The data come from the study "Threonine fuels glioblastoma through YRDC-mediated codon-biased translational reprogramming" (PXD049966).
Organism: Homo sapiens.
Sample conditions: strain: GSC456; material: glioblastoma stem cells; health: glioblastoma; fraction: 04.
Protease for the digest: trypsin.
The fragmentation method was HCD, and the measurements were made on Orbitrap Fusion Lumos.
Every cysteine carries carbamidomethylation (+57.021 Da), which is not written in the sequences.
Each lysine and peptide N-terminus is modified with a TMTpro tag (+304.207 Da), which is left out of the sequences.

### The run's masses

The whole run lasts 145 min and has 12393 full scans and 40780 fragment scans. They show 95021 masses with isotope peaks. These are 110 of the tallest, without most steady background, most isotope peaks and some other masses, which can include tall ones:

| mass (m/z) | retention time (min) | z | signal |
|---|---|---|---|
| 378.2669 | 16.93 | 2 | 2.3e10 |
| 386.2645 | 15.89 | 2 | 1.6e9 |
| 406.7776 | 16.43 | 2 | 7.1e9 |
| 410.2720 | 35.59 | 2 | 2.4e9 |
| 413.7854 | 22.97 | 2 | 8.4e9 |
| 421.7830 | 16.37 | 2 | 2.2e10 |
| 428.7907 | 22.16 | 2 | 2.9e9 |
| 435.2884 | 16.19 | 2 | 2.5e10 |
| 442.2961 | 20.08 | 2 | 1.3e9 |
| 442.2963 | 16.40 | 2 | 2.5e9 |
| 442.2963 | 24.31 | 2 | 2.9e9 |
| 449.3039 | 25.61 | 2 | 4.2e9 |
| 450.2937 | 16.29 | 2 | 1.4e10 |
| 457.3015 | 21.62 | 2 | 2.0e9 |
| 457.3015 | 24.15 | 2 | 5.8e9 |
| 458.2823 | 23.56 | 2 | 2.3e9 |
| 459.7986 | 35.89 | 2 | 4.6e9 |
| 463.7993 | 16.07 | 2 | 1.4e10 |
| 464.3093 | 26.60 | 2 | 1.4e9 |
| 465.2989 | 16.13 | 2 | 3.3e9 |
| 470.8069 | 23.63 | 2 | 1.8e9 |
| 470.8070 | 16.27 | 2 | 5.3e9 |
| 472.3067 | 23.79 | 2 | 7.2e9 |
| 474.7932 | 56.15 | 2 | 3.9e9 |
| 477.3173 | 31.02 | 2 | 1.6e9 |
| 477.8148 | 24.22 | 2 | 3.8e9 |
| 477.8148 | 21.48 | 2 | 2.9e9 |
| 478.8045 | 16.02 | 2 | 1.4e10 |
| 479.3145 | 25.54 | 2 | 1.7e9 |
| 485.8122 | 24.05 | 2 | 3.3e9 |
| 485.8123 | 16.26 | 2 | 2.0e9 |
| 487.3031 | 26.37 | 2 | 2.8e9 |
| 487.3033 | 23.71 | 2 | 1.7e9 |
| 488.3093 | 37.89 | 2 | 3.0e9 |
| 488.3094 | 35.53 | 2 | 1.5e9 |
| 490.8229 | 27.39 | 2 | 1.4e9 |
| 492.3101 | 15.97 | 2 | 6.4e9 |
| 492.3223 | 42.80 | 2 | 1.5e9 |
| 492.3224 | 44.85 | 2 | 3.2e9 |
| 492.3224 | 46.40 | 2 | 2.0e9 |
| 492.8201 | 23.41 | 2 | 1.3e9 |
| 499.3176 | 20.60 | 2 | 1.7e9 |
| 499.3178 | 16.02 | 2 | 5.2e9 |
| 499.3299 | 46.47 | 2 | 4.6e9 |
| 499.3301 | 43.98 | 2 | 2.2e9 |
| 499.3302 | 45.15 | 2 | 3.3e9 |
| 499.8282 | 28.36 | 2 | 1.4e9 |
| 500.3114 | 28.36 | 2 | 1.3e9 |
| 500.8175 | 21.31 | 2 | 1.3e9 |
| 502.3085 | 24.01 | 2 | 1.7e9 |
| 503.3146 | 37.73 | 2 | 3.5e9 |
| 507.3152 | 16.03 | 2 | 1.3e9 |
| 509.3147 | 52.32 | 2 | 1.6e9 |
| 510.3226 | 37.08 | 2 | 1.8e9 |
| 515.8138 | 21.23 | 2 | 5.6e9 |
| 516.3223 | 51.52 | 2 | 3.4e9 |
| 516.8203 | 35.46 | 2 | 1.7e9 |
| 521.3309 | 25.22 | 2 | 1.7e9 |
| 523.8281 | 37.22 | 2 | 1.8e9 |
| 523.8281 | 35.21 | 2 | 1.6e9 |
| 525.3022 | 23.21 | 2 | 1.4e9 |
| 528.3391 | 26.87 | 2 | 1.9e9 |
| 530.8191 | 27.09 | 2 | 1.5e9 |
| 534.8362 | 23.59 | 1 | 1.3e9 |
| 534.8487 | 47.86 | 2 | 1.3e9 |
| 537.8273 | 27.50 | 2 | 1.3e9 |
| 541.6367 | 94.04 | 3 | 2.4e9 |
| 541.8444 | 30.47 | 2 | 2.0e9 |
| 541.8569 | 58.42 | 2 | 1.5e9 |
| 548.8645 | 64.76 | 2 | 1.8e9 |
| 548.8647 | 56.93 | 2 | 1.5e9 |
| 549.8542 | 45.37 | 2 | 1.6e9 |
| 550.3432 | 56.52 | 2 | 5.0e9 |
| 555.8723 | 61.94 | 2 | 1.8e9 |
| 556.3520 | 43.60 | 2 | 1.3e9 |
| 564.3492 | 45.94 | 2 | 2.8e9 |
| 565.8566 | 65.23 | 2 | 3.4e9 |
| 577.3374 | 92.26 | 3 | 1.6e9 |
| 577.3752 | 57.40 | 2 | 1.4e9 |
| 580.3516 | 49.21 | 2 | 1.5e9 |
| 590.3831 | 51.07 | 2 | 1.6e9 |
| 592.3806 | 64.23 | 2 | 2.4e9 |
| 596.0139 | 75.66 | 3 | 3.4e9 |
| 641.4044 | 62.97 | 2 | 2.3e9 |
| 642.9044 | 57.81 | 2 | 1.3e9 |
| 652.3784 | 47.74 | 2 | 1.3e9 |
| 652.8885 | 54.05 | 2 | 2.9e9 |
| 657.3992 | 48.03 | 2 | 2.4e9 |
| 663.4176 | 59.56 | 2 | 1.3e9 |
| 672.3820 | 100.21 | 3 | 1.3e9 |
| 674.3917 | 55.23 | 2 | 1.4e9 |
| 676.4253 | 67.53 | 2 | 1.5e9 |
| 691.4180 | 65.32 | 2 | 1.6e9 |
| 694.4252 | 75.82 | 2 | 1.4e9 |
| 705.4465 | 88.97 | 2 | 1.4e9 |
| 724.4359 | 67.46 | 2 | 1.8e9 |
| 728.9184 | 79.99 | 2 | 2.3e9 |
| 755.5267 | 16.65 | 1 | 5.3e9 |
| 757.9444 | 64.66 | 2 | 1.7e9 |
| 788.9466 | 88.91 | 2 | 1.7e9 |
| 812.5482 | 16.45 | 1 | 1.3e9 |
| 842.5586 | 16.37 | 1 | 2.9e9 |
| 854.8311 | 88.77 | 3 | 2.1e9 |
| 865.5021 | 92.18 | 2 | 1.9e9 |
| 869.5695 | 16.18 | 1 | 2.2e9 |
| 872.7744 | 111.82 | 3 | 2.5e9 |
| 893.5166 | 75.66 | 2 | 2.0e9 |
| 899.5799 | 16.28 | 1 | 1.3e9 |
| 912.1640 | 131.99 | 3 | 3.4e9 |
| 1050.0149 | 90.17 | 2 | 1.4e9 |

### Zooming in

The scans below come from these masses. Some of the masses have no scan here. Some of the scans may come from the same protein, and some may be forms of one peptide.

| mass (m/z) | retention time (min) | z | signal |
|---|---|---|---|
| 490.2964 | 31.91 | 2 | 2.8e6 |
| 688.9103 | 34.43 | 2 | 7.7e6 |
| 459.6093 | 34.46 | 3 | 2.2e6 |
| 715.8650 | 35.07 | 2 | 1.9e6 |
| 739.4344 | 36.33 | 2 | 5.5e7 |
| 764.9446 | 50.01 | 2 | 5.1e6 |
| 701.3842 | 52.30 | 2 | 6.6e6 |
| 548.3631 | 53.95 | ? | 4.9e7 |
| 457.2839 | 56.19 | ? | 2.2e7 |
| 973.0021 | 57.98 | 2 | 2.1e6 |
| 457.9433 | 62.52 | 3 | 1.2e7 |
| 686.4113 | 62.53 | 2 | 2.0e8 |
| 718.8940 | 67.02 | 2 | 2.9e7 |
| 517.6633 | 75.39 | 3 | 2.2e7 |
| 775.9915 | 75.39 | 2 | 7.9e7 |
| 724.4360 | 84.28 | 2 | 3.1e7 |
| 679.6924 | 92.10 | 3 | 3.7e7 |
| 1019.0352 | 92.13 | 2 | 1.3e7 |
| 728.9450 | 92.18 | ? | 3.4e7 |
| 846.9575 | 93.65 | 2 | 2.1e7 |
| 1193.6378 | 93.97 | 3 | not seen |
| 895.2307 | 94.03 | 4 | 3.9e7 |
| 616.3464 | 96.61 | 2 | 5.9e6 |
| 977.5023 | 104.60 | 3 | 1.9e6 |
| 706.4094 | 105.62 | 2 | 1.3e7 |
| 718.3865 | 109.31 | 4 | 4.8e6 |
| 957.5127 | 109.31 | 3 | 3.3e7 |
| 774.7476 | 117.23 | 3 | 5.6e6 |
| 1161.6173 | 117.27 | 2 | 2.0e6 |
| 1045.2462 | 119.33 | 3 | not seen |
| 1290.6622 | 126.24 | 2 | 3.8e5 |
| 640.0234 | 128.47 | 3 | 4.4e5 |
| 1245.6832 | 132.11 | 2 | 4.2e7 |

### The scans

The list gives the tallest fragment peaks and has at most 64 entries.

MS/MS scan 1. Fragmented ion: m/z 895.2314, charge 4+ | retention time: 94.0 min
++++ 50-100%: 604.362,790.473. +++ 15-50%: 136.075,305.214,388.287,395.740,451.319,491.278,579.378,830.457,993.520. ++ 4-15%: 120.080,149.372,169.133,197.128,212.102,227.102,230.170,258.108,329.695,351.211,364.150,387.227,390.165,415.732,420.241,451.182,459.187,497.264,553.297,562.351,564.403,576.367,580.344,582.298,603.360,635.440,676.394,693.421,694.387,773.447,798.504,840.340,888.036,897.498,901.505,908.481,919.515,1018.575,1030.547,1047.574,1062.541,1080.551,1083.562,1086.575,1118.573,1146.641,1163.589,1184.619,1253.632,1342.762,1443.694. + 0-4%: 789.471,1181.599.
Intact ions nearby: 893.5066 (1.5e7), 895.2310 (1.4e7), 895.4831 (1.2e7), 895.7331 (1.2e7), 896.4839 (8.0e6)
Proposed peptide: DALPEYSTFDVNM[+15.9949]KPVVQEPNQK - 0.99
Peak annotations:
immonium F	120.080
immonium Y	136.075
int PV-CO	169.133
int PV	197.128
int PN	212.102
int PE	227.102
int QE	258.108
whole tag	305.214
int TFD	364.150
y4-NH3++	387.227
int PEY	390.165
y4++	395.740
b1	420.241
int STFD	451.182
y1	451.319
b2	491.278
int PVVQE	553.297
y2-NH3	562.351
a3	576.367
y2	579.378
int M[+15.9949]K	580.344
b3	604.362
y3-NH3	676.394
y3	693.421
int NM[+15.9949]K	694.387
y4-NH3	773.447
y4	790.473
b5	830.457
y10++	888.036
y5-H2O	901.505
y5	919.515
b6	993.520
y12++	1018.575
y6-NH3	1030.547
y6	1047.574
b7-H2O	1062.541
b7	1080.551
b14++	1118.573
y7	1146.641
b8-H2O	1163.589
b8	1181.599
y9	1342.762
b10	1443.694

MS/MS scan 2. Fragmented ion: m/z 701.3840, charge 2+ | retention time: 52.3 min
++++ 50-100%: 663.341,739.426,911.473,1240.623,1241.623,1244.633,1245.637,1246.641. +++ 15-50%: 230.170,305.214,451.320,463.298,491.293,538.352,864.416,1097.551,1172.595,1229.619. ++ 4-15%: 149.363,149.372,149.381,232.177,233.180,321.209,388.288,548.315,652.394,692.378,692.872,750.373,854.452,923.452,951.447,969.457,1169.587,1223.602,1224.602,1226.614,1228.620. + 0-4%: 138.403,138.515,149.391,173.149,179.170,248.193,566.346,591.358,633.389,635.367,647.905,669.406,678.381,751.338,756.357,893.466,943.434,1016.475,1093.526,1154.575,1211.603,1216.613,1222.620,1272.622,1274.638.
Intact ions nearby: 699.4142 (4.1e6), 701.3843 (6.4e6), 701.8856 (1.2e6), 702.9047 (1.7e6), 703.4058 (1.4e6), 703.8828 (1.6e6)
Proposed peptide: WGDSNSK - 0.99
Peak annotations:
whole tag	305.214
y1	451.320
a1	463.298
b1	491.293
y2	538.352
b2	548.315
y3-NH3	635.367
y3	652.394
b3	663.341
precursor-H2O++	692.378
precursor-NH3++	692.872
y4	739.426
b4	750.373
y5	854.452
b5	864.416
y6-H2O	893.466
y6	911.473
a6	923.452
b6	951.447

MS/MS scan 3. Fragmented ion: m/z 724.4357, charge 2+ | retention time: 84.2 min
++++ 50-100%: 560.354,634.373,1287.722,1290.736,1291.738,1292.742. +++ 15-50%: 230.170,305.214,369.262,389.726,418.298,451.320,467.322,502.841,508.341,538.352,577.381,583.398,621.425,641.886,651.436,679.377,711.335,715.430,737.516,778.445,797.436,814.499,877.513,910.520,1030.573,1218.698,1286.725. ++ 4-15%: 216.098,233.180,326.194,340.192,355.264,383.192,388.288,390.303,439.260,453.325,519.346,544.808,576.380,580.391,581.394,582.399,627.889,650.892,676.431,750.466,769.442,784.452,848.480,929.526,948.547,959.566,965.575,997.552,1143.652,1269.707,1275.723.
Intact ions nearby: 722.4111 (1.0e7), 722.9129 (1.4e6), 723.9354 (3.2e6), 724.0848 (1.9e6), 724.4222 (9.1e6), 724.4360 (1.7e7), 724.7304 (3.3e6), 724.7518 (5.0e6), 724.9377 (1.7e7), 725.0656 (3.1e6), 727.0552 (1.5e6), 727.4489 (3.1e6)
Proposed peptide: LTDYISK - 0.99
Peak annotations:
whole tag	305.214
a1	390.303
b1	418.298
y1	451.320
b2	519.346
y2	538.352
b3	634.373
y3	651.436
precursor-H2O++	715.430
a4	769.442
b4	797.436
y4	814.499
b5	910.520
y5	929.526
b6	997.552
y6	1030.573
Another precursor seems to contribute: AM[+15.9949]GVVVATGVNTEIGK (3+, m/z 724.09): y2 508.341, y3 621.425, b4 679.377, y4 750.466, b5 778.445, b6 877.513, b7 948.547

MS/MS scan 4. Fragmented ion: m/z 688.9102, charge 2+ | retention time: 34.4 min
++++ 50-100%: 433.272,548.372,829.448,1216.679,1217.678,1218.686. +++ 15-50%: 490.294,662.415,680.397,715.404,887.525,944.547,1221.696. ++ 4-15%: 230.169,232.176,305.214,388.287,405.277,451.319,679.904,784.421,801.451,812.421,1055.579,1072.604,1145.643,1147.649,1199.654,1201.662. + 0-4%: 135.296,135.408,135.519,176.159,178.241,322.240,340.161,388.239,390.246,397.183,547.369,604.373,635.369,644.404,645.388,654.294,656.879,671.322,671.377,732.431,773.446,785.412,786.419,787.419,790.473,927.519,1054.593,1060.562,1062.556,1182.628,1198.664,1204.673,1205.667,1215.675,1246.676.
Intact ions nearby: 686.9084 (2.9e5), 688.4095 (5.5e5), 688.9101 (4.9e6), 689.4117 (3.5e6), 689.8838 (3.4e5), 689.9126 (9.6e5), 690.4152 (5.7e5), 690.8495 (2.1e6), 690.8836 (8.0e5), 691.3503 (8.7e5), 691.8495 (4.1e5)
Proposed peptide: QGPQNPK - 0.99
Peak annotations:
whole tag	305.214
int PQN	340.161
int GPQN	397.183
a1	405.277
b1	433.272
y1	451.319
b2	490.294
y2	548.372
y3-H2O	644.404
y3-NH3	645.388
y3	662.415
precursor-H2O++	679.904
precursor-NH3++	680.397
b4	715.404
y4-NH3	773.446
y4	790.473
a5	801.451
b5-NH3	812.421
b5	829.448
y5	887.525
y6-NH3	927.519
y6	944.547

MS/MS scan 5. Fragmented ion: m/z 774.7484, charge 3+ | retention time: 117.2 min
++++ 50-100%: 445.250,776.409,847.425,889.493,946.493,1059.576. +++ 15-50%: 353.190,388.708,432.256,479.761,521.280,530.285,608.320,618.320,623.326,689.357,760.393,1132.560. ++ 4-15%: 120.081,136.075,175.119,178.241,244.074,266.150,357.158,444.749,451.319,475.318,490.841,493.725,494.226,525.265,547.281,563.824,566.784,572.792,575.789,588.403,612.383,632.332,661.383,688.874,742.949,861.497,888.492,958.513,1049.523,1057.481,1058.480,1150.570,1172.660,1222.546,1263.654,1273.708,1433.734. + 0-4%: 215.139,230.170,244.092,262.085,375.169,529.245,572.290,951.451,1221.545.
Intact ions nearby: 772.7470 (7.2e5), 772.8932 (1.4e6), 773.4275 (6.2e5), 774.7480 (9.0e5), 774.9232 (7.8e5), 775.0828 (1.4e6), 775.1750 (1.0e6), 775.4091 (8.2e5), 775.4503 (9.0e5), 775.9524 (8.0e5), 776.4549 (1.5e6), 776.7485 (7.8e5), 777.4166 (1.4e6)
Proposed peptide: TSDPALCTLIVSAAADSAVR - 0.99
Peak annotations:
y1	175.119
int TL	215.139
int CT-H2O	244.074
int CT	262.085
int LCT-H2O	357.158
int LCT	375.169
y4	432.256
y5	547.281
b3	608.320
y6	618.320
y7	689.357
y8	760.393
b5	776.409
y9	847.425
a6	861.497
b6	889.493
y10	946.493
b7	1049.523
y11	1059.576
b8-H2O	1132.560
b8	1150.570
y12	1172.660
b9	1263.654
y13	1273.708
y14	1433.734

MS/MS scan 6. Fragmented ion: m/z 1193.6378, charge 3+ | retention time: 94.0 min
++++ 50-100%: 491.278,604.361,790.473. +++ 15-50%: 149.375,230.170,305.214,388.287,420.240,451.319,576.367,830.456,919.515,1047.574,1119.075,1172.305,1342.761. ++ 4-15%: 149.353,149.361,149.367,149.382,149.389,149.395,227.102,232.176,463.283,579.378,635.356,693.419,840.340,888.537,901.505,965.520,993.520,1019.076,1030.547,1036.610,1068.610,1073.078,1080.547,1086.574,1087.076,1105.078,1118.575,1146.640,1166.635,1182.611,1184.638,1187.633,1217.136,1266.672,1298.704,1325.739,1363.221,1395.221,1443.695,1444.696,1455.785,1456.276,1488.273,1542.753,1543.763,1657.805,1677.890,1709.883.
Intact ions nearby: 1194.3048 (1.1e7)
Against scan 1, this peptide measures about 1.00 Da heavier. Recurring here: that scan's y1, y2, y3, y4, y5, y6, y7 and y9. Moved by the same mass, divided by the ion's charge: that scan's b14++ to 1119.075, y12++ to 1019.076.
Proposed peptide: DALPEYSTFDVN[+0.9840]M[+15.9949]KPVVQEPNQK - 0.90; or DALPEYSTFDVNM[+15.9949]KPVVQEPNQK with an M+1 precursor - 0.05
The 1 Da shift has two readings: isotope or deamidation.
Peak annotations, taking the likeliest candidate:
int PE	227.102
whole tag	305.214
b1	420.240
y1	451.319
a2	463.283
b2	491.278
a3	576.367
y2	579.378
b3	604.361
y3	693.419
y4	790.473
b5	830.456
y5-H2O	901.505
y5	919.515
a6	965.520
b6	993.520
y12++	1019.076
y6-NH3	1030.547
y6	1047.574
y13++	1068.610
b7	1080.547
b14++	1119.075
y7	1146.640
precursor-CH4SO+++	1172.305
precursor-H2O+++	1187.633
b16++	1217.136
b17++	1266.672
y9-NH3	1325.739
y9	1342.761
b19++	1395.221
b10	1443.695
b10 13C	1444.696
y20-CH4SO++	1456.276
y20++	1488.273
b11	1542.753
b11 13C	1543.763

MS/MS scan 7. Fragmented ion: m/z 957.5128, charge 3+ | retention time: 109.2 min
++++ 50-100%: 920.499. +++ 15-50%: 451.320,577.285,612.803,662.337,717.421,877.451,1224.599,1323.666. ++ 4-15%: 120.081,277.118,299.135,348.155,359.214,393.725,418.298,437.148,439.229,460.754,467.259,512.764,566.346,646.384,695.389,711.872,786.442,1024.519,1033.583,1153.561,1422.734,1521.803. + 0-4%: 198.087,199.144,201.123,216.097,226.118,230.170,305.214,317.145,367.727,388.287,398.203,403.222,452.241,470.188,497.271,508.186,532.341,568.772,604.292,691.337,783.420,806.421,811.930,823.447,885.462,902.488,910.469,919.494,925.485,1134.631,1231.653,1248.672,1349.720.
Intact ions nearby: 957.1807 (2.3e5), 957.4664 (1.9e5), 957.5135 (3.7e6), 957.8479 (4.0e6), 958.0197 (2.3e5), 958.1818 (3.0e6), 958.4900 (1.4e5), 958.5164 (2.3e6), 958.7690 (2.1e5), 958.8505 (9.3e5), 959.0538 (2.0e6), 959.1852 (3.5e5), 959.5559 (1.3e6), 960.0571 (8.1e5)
Proposed peptide: INNACFEAVVVTNTIPQEDK - 0.99
Peak annotations:
immonium F	120.081
int TN-H2O	198.087
int VV	199.144
int VT	201.123
int TN	216.097
int PQ	226.118
int FE	277.118
int TNT-H2O	299.135
whole tag	305.214
int TNT	317.145
int FEA	348.155
y4-H2O++	403.222
b1	418.298
int CFE	437.148
y1	451.320
y5-NH3++	452.241
y5++	460.754
int PQED	470.188
int ACFE	508.186
b2	532.341
y2	566.346
b3	646.384
y3	695.389
b4	717.421
y4-NH3	806.421
y4	823.447
b5	877.451
y5-H2O	902.488
y5	920.499
b6	1024.519
y6	1033.583
y7	1134.631
b7	1153.561
b8	1224.599
y8-NH3	1231.653
y8	1248.672
b9	1323.666
y9	1349.720
b10	1422.734
b11	1521.803

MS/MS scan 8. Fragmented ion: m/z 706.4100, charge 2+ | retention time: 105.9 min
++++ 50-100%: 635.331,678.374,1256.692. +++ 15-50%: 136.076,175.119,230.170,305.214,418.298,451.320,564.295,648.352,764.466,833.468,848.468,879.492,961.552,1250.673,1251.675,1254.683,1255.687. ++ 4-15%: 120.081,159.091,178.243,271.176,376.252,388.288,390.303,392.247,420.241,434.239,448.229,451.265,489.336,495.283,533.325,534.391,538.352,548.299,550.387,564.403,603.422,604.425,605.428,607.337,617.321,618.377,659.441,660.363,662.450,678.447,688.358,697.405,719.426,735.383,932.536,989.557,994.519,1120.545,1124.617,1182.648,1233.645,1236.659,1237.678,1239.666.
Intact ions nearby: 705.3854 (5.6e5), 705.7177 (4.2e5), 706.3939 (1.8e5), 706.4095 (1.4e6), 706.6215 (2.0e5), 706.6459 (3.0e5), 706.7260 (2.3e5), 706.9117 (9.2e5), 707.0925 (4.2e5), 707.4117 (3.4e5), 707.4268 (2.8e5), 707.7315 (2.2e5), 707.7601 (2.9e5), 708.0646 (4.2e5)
Proposed peptide: LDDSLLYLR - 0.99
Peak annotations:
immonium Y	136.076
y1	175.119
y2-NH3	271.176
whole tag	305.214
a1	390.303
b1	418.298
y3-NH3	434.239
y3	451.265
b2	533.325
b3	648.352
precursor-H2O++	697.405
b4	735.383
y6	764.466
b5	848.468
y7	879.492
b6	961.552
y8	994.519
b7	1124.617

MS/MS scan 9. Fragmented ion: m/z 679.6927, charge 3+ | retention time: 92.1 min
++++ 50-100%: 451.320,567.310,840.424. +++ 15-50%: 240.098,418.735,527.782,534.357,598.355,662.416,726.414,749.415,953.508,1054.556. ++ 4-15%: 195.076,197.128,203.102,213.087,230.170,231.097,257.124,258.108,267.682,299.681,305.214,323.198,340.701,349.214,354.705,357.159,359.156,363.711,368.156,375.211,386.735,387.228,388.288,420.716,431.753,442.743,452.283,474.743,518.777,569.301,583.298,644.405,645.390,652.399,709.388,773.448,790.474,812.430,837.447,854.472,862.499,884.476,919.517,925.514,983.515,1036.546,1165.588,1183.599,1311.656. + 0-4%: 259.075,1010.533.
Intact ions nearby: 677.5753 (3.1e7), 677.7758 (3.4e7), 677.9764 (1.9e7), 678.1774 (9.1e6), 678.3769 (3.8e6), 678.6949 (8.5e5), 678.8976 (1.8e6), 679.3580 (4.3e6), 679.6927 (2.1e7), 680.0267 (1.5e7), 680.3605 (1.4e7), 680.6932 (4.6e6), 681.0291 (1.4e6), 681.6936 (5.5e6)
Proposed peptide: FDLCLTEQQM[+15.9949]K - 0.99
Peak annotations:
int TE-CO	203.102
int TE-H2O	213.087
int TE	231.097
int EQ-H2O	240.098
int QQ	257.124
int EQ	258.108
y2-CH4SO++	267.682
y2++	299.681
whole tag	305.214
int TEQ	359.156
y3++	363.711
y1	451.320
b1	452.283
y2-CH4SO	534.357
b2	567.310
y2	598.355
a3	652.399
y3-CH4SO	662.416
y3-NH3	709.388
y3	726.414
y4-CH4SO	790.474
a4	812.430
y4-NH3	837.447
b4	840.424
y4	854.472
y5-CH4SO	919.517
a5	925.514
b5	953.508
y5	983.515
b6-H2O	1036.546
b6	1054.556
b7-H2O	1165.588
b7	1183.599
b8	1311.656

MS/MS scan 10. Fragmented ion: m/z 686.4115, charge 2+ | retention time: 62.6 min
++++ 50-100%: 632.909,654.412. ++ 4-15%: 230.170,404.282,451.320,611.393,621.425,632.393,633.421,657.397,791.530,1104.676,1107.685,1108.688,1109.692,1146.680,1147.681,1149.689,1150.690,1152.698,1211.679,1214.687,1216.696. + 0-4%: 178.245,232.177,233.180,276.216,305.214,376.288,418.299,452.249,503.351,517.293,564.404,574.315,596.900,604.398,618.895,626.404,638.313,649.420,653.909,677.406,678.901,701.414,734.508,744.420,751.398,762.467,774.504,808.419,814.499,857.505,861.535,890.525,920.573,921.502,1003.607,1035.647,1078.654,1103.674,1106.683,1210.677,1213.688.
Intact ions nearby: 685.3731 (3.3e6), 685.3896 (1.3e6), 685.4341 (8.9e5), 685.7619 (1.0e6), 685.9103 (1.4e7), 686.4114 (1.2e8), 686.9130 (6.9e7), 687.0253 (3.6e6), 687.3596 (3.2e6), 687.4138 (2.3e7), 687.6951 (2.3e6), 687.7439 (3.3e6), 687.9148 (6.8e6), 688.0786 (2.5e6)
Proposed peptide: M[+15.9949]EGIGLK - 0.90
Peak annotations:
whole tag	305.214
y1	451.320
b1	452.249
b2-CH4SO	517.293
y2	564.404
b3-CH4SO	574.315
y3-NH3	604.398
y3	621.425
b3	638.313
precursor-CH4SO++	654.412
precursor-H2O++	677.406
y4	734.508
b5-CH4SO	744.420
b4	751.398
y5-NH3	774.504
y5	791.530
b5	808.419
b6-CH4SO	857.505
y6	920.573
b6	921.502

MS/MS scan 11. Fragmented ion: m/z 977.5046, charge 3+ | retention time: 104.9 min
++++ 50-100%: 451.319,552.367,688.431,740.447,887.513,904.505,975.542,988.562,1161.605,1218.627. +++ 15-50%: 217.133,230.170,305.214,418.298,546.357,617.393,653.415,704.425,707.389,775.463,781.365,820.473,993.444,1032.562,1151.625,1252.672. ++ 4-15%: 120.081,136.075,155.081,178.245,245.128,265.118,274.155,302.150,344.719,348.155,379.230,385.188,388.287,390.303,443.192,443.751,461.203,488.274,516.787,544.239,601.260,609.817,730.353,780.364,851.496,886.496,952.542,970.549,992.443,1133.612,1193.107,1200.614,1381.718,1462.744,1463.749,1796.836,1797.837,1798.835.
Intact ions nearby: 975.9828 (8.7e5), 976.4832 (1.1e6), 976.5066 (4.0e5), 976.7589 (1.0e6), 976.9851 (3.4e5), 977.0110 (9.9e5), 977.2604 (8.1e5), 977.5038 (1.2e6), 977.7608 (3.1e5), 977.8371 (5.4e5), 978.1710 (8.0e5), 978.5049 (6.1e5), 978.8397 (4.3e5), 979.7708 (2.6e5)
Proposed peptide: IQAASEAGEGPFSETYTFSTTK - 0.99
Peak annotations:
immonium F	120.081
immonium Y	136.075
int GP	155.081
int PF-CO	217.133
int PF	245.128
int TY	265.118
int GPF	302.150
whole tag	305.214
a1	390.303
b1	418.298
y1	451.319
int PFSE	461.203
b2	546.357
y2	552.367
b3	617.393
y3	653.415
b4	688.431
y4	740.447
b5	775.463
b6-H2O	886.496
y5	887.513
b6	904.505
y6-H2O	970.549
b7	975.542
y6	988.562
b8	1032.562
y7-H2O	1133.612
y7	1151.625
b9	1161.605
b10-H2O	1200.614
b10	1218.627
y8	1252.672
y9	1381.718
b12	1462.744
b12 13C	1463.749
Another precursor seems to contribute: SSVELPPYSGTVLCGTQAVDKLPDGQEYQR (4+, m/z 976.51): b4 707.389, y6 780.364, b5 820.473, y8 992.443

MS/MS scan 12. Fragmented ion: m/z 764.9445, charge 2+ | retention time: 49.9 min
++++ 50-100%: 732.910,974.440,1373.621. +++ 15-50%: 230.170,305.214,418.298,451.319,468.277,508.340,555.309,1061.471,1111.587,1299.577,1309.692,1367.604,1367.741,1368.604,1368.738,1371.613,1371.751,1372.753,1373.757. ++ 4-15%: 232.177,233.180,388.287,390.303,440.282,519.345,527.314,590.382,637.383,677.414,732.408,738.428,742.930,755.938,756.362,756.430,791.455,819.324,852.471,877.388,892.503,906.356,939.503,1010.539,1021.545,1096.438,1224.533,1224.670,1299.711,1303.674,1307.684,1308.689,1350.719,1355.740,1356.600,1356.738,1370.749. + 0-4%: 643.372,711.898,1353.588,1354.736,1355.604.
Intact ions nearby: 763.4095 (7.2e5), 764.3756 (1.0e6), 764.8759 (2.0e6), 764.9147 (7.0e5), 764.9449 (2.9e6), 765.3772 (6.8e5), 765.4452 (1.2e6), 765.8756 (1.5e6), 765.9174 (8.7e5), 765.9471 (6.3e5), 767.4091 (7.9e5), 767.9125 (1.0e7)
Proposed peptide: LTASNTEGK - 0.99
Peak annotations:
whole tag	305.214
a1	390.303
b1	418.298
y1	451.319
y2	508.340
b2	519.345
b3	590.382
y3	637.383
b4	677.414
y4	738.428
precursor-H2O++	755.938
precursor-NH3++	756.430
b5	791.455
y5	852.471
b6	892.503
y6	939.503
y7	1010.539
b7	1021.545
y8	1111.587

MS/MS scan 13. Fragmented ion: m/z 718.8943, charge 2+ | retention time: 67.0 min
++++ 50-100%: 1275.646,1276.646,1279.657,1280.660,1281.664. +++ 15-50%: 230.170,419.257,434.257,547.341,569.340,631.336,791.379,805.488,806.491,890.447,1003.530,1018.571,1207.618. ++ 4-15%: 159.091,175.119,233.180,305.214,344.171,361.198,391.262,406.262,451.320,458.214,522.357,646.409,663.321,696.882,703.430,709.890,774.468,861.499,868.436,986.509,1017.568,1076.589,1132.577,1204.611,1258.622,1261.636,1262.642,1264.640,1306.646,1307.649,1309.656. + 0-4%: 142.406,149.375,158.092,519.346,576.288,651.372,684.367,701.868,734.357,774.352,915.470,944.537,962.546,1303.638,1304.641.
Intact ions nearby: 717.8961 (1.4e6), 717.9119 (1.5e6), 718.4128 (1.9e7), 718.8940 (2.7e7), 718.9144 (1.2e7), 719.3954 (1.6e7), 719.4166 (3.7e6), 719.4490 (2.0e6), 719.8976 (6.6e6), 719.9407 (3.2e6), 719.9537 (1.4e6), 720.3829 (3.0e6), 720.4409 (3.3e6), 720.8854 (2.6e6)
Proposed peptide: EIVGASTNWR - 0.99
Peak annotations:
y1-NH3	158.092
immonium W	159.091
y1	175.119
whole tag	305.214
y2-NH3	344.171
y2	361.198
a1	406.262
b1	434.257
y3-NH3	458.214
a2	519.346
b2	547.341
y4	576.288
b3	646.409
y5	663.321
b4	703.430
precursor-H2O++	709.890
y6	734.357
y7-NH3	774.352
b5	774.468
y7	791.379
b6	861.499
y8	890.447
b7-H2O	944.537
b7	962.546
y9-NH3	986.509
y9	1003.530
b8	1076.589

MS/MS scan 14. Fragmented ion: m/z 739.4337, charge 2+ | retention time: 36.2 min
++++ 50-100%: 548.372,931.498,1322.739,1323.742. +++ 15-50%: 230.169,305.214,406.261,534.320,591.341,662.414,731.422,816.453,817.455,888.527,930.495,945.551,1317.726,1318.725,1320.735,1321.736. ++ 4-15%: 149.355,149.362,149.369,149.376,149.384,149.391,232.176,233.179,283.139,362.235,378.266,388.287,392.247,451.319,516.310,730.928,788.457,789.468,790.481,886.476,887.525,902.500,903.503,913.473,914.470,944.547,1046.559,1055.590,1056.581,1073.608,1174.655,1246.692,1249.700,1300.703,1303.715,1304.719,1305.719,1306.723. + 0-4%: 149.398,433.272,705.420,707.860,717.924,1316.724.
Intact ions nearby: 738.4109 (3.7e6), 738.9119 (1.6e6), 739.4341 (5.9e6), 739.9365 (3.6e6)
Relative to scan 4, the neutral mass is about 101.05 Da heavier. Shared peaks include that scan's y1, y2, y3, y5 and y6. Moved by the same mass: scan 4's b1 to 534.320 (b2 here), b2 to 591.341 (b3 here), b4 to 816.453 (b5 here), b5 to 930.495 (b6 here).
Proposed peptide: TQGPQNPK - 0.99
Peak annotations:
int QGP	283.139
whole tag	305.214
a1	378.266
b1	406.261
y1	451.319
b2-H2O	516.310
b2	534.320
y2	548.372
b3	591.341
y3	662.414
a5	788.457
b5	816.453
y5	887.525
a6	902.500
b6-NH3	913.473
b6-NH3 13C	914.470
b6	930.495
y6	944.547

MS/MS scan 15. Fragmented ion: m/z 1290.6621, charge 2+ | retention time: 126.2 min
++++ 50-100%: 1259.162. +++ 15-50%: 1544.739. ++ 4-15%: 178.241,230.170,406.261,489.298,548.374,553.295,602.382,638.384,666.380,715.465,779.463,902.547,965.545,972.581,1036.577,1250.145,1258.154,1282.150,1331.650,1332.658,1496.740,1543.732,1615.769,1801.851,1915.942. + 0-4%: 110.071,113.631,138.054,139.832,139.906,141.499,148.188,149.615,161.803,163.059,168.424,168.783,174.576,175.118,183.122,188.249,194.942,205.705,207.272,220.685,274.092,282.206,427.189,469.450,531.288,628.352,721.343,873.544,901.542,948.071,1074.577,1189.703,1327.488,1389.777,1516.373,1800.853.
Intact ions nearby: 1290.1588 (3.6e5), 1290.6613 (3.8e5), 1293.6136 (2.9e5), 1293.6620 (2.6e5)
Proposed peptide: TM[+15.9949]ILWAPDEESGVWLEQVR with an M+1 precursor - 0.99
Peak annotations:
y1	175.118
b1	406.261
b2-CH4SO	489.298
y4	531.288
b2	553.295
b3-CH4SO	602.382
a3	638.384
b3	666.380
b4-CH4SO	715.465
b4	779.463
b5-CH4SO	901.542
b5-CH4SO 13C	902.547
b5	965.545
b6-CH4SO	972.581
b6	1036.577
precursor-CH4SO++	1258.154
y11	1331.650
y11 13C	1332.658
y13	1543.732
y13 13C	1544.739
y15	1800.853
y15 13C	1801.851

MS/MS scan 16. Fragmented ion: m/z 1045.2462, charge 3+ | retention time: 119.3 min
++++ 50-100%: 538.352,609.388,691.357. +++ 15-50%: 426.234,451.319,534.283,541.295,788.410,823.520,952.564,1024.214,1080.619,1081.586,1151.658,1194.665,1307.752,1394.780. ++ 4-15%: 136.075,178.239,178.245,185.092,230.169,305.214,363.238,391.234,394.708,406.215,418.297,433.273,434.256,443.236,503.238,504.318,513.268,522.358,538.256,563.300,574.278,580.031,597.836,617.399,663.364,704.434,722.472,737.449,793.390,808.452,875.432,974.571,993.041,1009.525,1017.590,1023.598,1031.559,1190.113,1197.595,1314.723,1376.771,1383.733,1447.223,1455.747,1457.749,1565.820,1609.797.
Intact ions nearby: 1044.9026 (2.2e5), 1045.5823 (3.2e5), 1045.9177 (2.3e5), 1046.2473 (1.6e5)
Proposed peptide: EEQPPPVLLSPSLQYAGAETLASK - 0.99
Peak annotations:
immonium Y	136.075
int SP	185.092
whole tag	305.214
int PPPV	391.234
int PSLQ	426.234
b1	434.256
y1	451.319
int PPPVL	504.318
y2	538.352
b2	563.300
y3	609.388
int PPPVLL	617.399
a3	663.364
b3	691.357
y4	722.472
b4	788.410
y5	823.520
y6	952.564
y7	1023.598
y8	1080.619
b7	1081.586
y9	1151.658
b8	1194.665
b9	1307.752
y10	1314.723
b10-H2O	1376.771
b10	1394.780

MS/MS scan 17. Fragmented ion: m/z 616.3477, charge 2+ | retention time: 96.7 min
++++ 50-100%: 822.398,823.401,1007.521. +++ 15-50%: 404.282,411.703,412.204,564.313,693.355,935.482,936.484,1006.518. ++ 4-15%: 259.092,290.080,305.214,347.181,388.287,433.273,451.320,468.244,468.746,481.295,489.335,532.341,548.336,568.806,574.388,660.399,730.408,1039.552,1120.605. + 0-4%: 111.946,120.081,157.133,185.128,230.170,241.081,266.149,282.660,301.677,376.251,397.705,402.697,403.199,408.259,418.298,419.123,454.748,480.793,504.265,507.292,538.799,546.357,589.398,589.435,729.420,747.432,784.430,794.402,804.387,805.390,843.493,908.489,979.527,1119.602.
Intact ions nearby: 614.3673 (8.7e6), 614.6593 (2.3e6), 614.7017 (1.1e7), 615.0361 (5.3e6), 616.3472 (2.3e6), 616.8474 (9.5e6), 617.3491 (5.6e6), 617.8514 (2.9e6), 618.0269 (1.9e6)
Proposed peptide: no confident match

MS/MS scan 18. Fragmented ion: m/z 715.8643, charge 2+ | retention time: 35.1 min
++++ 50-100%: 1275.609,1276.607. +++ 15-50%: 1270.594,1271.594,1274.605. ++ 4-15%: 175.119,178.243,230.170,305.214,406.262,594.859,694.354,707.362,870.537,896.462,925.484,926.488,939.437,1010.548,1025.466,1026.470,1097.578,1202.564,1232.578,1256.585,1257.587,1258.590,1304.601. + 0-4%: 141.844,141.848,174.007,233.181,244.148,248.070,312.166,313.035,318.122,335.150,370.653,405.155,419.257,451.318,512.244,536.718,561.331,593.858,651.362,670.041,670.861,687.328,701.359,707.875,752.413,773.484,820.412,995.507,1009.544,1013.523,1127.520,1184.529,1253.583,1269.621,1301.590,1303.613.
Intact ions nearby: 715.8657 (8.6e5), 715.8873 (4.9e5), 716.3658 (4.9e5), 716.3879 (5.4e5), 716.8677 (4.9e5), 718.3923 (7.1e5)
Proposed peptide: TSSATSGLSCR - 0.90
Peak annotations:
y1	175.119
whole tag	305.214
y2-NH3	318.122
y2	335.150
y3-NH3	405.155
b1	406.262
b4	651.362
b5	752.413
b7	896.462
b8	1009.544
y10	1025.466

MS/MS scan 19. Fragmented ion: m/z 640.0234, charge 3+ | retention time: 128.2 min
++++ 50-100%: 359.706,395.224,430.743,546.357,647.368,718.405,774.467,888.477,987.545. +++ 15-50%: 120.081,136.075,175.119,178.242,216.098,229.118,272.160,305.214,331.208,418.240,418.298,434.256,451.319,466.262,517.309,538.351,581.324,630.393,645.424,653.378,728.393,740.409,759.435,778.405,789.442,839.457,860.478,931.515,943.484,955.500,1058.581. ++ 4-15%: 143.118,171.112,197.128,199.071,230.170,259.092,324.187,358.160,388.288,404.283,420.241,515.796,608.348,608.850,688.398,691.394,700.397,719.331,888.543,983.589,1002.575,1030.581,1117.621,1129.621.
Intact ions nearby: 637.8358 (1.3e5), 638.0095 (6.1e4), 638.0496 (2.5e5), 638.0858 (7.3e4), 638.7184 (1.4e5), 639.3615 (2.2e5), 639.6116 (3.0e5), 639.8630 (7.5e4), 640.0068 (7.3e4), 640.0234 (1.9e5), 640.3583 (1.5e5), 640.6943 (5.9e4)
Proposed peptide: VGGEAAAAVEELVSGVR - 0.99
Peak annotations:
y1	175.119
whole tag	305.214
y3	331.208
int VEE	358.160
b1	404.283
y4	418.240
y5	517.309
y6	630.393
b4	647.368
b5-H2O	700.397
b5	718.405
y7	759.435
b6	789.442
b7	860.478
y8	888.477
b8	931.515
y9	987.545
b9	1030.581
y10	1058.581
y11	1129.621

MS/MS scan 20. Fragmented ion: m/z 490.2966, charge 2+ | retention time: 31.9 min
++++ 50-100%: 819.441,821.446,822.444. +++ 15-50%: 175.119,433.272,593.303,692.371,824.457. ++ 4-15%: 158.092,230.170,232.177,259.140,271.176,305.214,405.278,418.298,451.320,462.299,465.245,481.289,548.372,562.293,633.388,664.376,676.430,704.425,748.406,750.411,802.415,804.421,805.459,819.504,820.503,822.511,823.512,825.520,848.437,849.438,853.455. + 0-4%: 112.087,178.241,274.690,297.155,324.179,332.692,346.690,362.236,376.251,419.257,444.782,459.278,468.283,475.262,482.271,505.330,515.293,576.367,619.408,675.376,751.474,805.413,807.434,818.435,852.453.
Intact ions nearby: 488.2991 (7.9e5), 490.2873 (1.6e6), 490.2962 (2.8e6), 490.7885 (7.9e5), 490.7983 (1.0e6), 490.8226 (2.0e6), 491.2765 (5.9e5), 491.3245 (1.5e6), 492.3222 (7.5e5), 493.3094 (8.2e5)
Proposed peptide: LSAGATR - 0.99
Peak annotations:
immonium R-NH3	112.087
y1-NH3	158.092
y1	175.119
y2-NH3	259.140
whole tag	305.214
b1	418.298
y5	475.262
precursor-H2O++	481.289
b2	505.330
a3	548.372
y6	562.293
b3	576.367
b4	633.388
a5	676.430
b5	704.425

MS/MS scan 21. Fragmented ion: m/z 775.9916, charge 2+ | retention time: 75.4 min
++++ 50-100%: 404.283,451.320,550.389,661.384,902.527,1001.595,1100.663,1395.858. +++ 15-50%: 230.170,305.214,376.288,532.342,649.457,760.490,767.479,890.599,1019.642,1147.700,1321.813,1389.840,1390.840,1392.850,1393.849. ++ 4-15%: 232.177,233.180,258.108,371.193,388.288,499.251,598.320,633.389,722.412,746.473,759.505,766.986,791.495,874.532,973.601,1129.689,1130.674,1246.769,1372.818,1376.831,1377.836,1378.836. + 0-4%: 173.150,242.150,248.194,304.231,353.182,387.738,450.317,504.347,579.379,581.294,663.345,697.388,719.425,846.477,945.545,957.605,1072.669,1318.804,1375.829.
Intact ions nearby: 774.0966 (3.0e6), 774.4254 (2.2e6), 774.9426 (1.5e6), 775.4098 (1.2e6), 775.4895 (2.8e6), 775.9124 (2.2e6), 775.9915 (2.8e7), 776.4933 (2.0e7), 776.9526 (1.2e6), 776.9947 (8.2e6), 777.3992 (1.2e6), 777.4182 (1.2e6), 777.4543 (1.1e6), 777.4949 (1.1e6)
Proposed peptide: VQEIQVVK - 0.99
Peak annotations:
int IQ	242.150
int QE	258.108
whole tag	305.214
int QEI-H2O	353.182
int QEI	371.193
a1	376.288
b1	404.283
y1	451.320
int QEIQ	499.251
a2	504.347
b2	532.342
y2	550.389
a3	633.389
y3	649.457
b3	661.384
y4-H2O	759.505
y4-NH3	760.490
precursor-H2O++	766.986
precursor-NH3++	767.479
a5	874.532
y5	890.599
b5	902.527
a6	973.601
b6	1001.595
y6	1019.642
a7	1072.669
b7	1100.663
y7-H2O	1129.689
y7-NH3	1130.674
y7	1147.700

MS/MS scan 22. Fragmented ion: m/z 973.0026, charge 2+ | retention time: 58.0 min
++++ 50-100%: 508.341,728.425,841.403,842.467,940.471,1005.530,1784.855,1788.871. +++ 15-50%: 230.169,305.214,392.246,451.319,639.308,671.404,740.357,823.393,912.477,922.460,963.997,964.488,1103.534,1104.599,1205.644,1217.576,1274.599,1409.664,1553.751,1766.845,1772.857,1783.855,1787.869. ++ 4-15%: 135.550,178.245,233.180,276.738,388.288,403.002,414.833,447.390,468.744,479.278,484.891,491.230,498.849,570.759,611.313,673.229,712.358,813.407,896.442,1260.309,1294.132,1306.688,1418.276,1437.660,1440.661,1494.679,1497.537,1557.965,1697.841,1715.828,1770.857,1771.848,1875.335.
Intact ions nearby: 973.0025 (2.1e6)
Proposed peptide: SSCTTVYNGYGK - 0.99
Peak annotations:
whole tag	305.214
b1	392.246
y1	451.319
b2	479.278
y2	508.341
a3	611.313
b3	639.308
y3	671.404
a4	712.358
y4	728.425
b4	740.357
a5	813.407
b5-H2O	823.393
b5	841.403
y5	842.467
a6	912.477
b6-H2O	922.460
b6	940.471
precursor-H2O++	963.997
precursor-NH3++	964.488
y6	1005.530
b7	1103.534
y7	1104.599
y8	1205.644
b8	1217.576
b9	1274.599
y9	1306.688
a10	1409.664
b10	1437.660
b11	1494.679
y11	1553.751

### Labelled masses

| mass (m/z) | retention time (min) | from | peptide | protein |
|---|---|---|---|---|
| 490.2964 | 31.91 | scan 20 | LSAGATR | PRPS1 (or a close relative) |
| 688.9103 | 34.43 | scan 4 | QGPQNPK | ACOT9 |
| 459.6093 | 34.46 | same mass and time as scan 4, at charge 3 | QGPQNPK | ACOT9 |
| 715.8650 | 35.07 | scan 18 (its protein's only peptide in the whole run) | TSSATSGLSCR | CFAP97 (rests on one peptide) |
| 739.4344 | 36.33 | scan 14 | TQGPQNPK | ACOT9 |
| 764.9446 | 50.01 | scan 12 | LTASNTEGK | FNDC3B |
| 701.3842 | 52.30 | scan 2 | WGDSNSK | FNDC3B |
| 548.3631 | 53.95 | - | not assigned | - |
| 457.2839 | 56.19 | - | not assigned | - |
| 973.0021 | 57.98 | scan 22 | SSCTTVYNGYGK | FNDC3B |
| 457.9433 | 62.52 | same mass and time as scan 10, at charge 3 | M[+15.9949]EGIGLK | ARL6IP5 |
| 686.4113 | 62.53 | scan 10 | M[+15.9949]EGIGLK | ARL6IP5 |
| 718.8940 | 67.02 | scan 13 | EIVGASTNWR | ACOT9 |
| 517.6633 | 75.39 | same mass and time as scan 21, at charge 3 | VQEIQVVK | MRPL19 |
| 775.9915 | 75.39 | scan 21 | VQEIQVVK | MRPL19 |
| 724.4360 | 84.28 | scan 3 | LTDYISK | ARL6IP5 |
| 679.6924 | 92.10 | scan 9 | FDLCLTEQQM[+15.9949]K | MRPL19 |
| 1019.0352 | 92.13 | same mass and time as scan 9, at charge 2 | FDLCLTEQQM[+15.9949]K | MRPL19 |
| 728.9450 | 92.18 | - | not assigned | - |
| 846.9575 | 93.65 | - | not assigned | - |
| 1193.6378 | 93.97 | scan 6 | DALPEYSTFDVN[+0.9840]M[+15.9949]KPVVQEPNQK | MRPL19 |
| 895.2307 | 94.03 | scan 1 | DALPEYSTFDVNM[+15.9949]KPVVQEPNQK | MRPL19 |
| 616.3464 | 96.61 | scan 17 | not assigned | - |
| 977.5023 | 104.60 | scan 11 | IQAASEAGEGPFSETYTFSTTK | FNDC3B |
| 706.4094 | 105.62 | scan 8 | LDDSLLYLR | MRPL19 |
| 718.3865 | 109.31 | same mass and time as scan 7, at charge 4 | INNACFEAVVVTNTIPQEDK | PRPS1 |
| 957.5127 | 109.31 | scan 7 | INNACFEAVVVTNTIPQEDK | PRPS1 |
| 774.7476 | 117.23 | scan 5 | TSDPALCTLIVSAAADSAVR | ELP2 |
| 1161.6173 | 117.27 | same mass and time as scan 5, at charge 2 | TSDPALCTLIVSAAADSAVR | ELP2 |
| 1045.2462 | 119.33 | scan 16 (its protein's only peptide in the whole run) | EEQPPPVLLSPSLQYAGAETLASK | NEURL4 (rests on one peptide) |
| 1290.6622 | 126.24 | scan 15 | TM[+15.9949]ILWAPDEESGVWLEQVR with an M+1 precursor | ELP2 |
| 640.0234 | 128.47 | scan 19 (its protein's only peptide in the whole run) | VGGEAAAAVEELVSGVR | CDKN2AIPNL (rests on one peptide) |
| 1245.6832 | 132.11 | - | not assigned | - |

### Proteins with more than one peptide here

- Scans 1, 6, 8, 9 and 21: 4 peptides of Large ribosomal subunit protein bL19m (MRPL19, P49406). These scans cover residues 171-178, 183-214 and 245-255 of its 292 residues.
- Scans 2, 11, 12 and 22: 4 peptides of Fibronectin type III domain-containing protein 3B (FNDC3B, Q53EP0). These scans cover residues 216-227, 548-556, 978-984 and 1030-1051 of its 1204 residues.
- Scans 3 and 10: 2 peptides of PRA1 family protein 3 (ARL6IP5, O75915). These scans cover residues 152-158 and 179-185 of its 188 residues.
- Scans 4, 13 and 14: 3 peptides of Acyl-coenzyme A thioesterase 9, mitochondrial (ACOT9, Q9Y305). These scans cover residues 23-30 and 46-55 of its 439 residues.
- Scans 5 and 15: 2 peptides of Elongator complex protein 2 (ELP2, Q6IA86). These scans cover residues 121-140 and 315-333 of its 826 residues.
- Scans 7 and 20: 2 peptides of Ribose-phosphate pyrophosphokinase 1 (PRPS1, P60891). These scans cover residues 237-243 and 261-280 of its 318 residues. 1 of the peptides could also come from a close relative.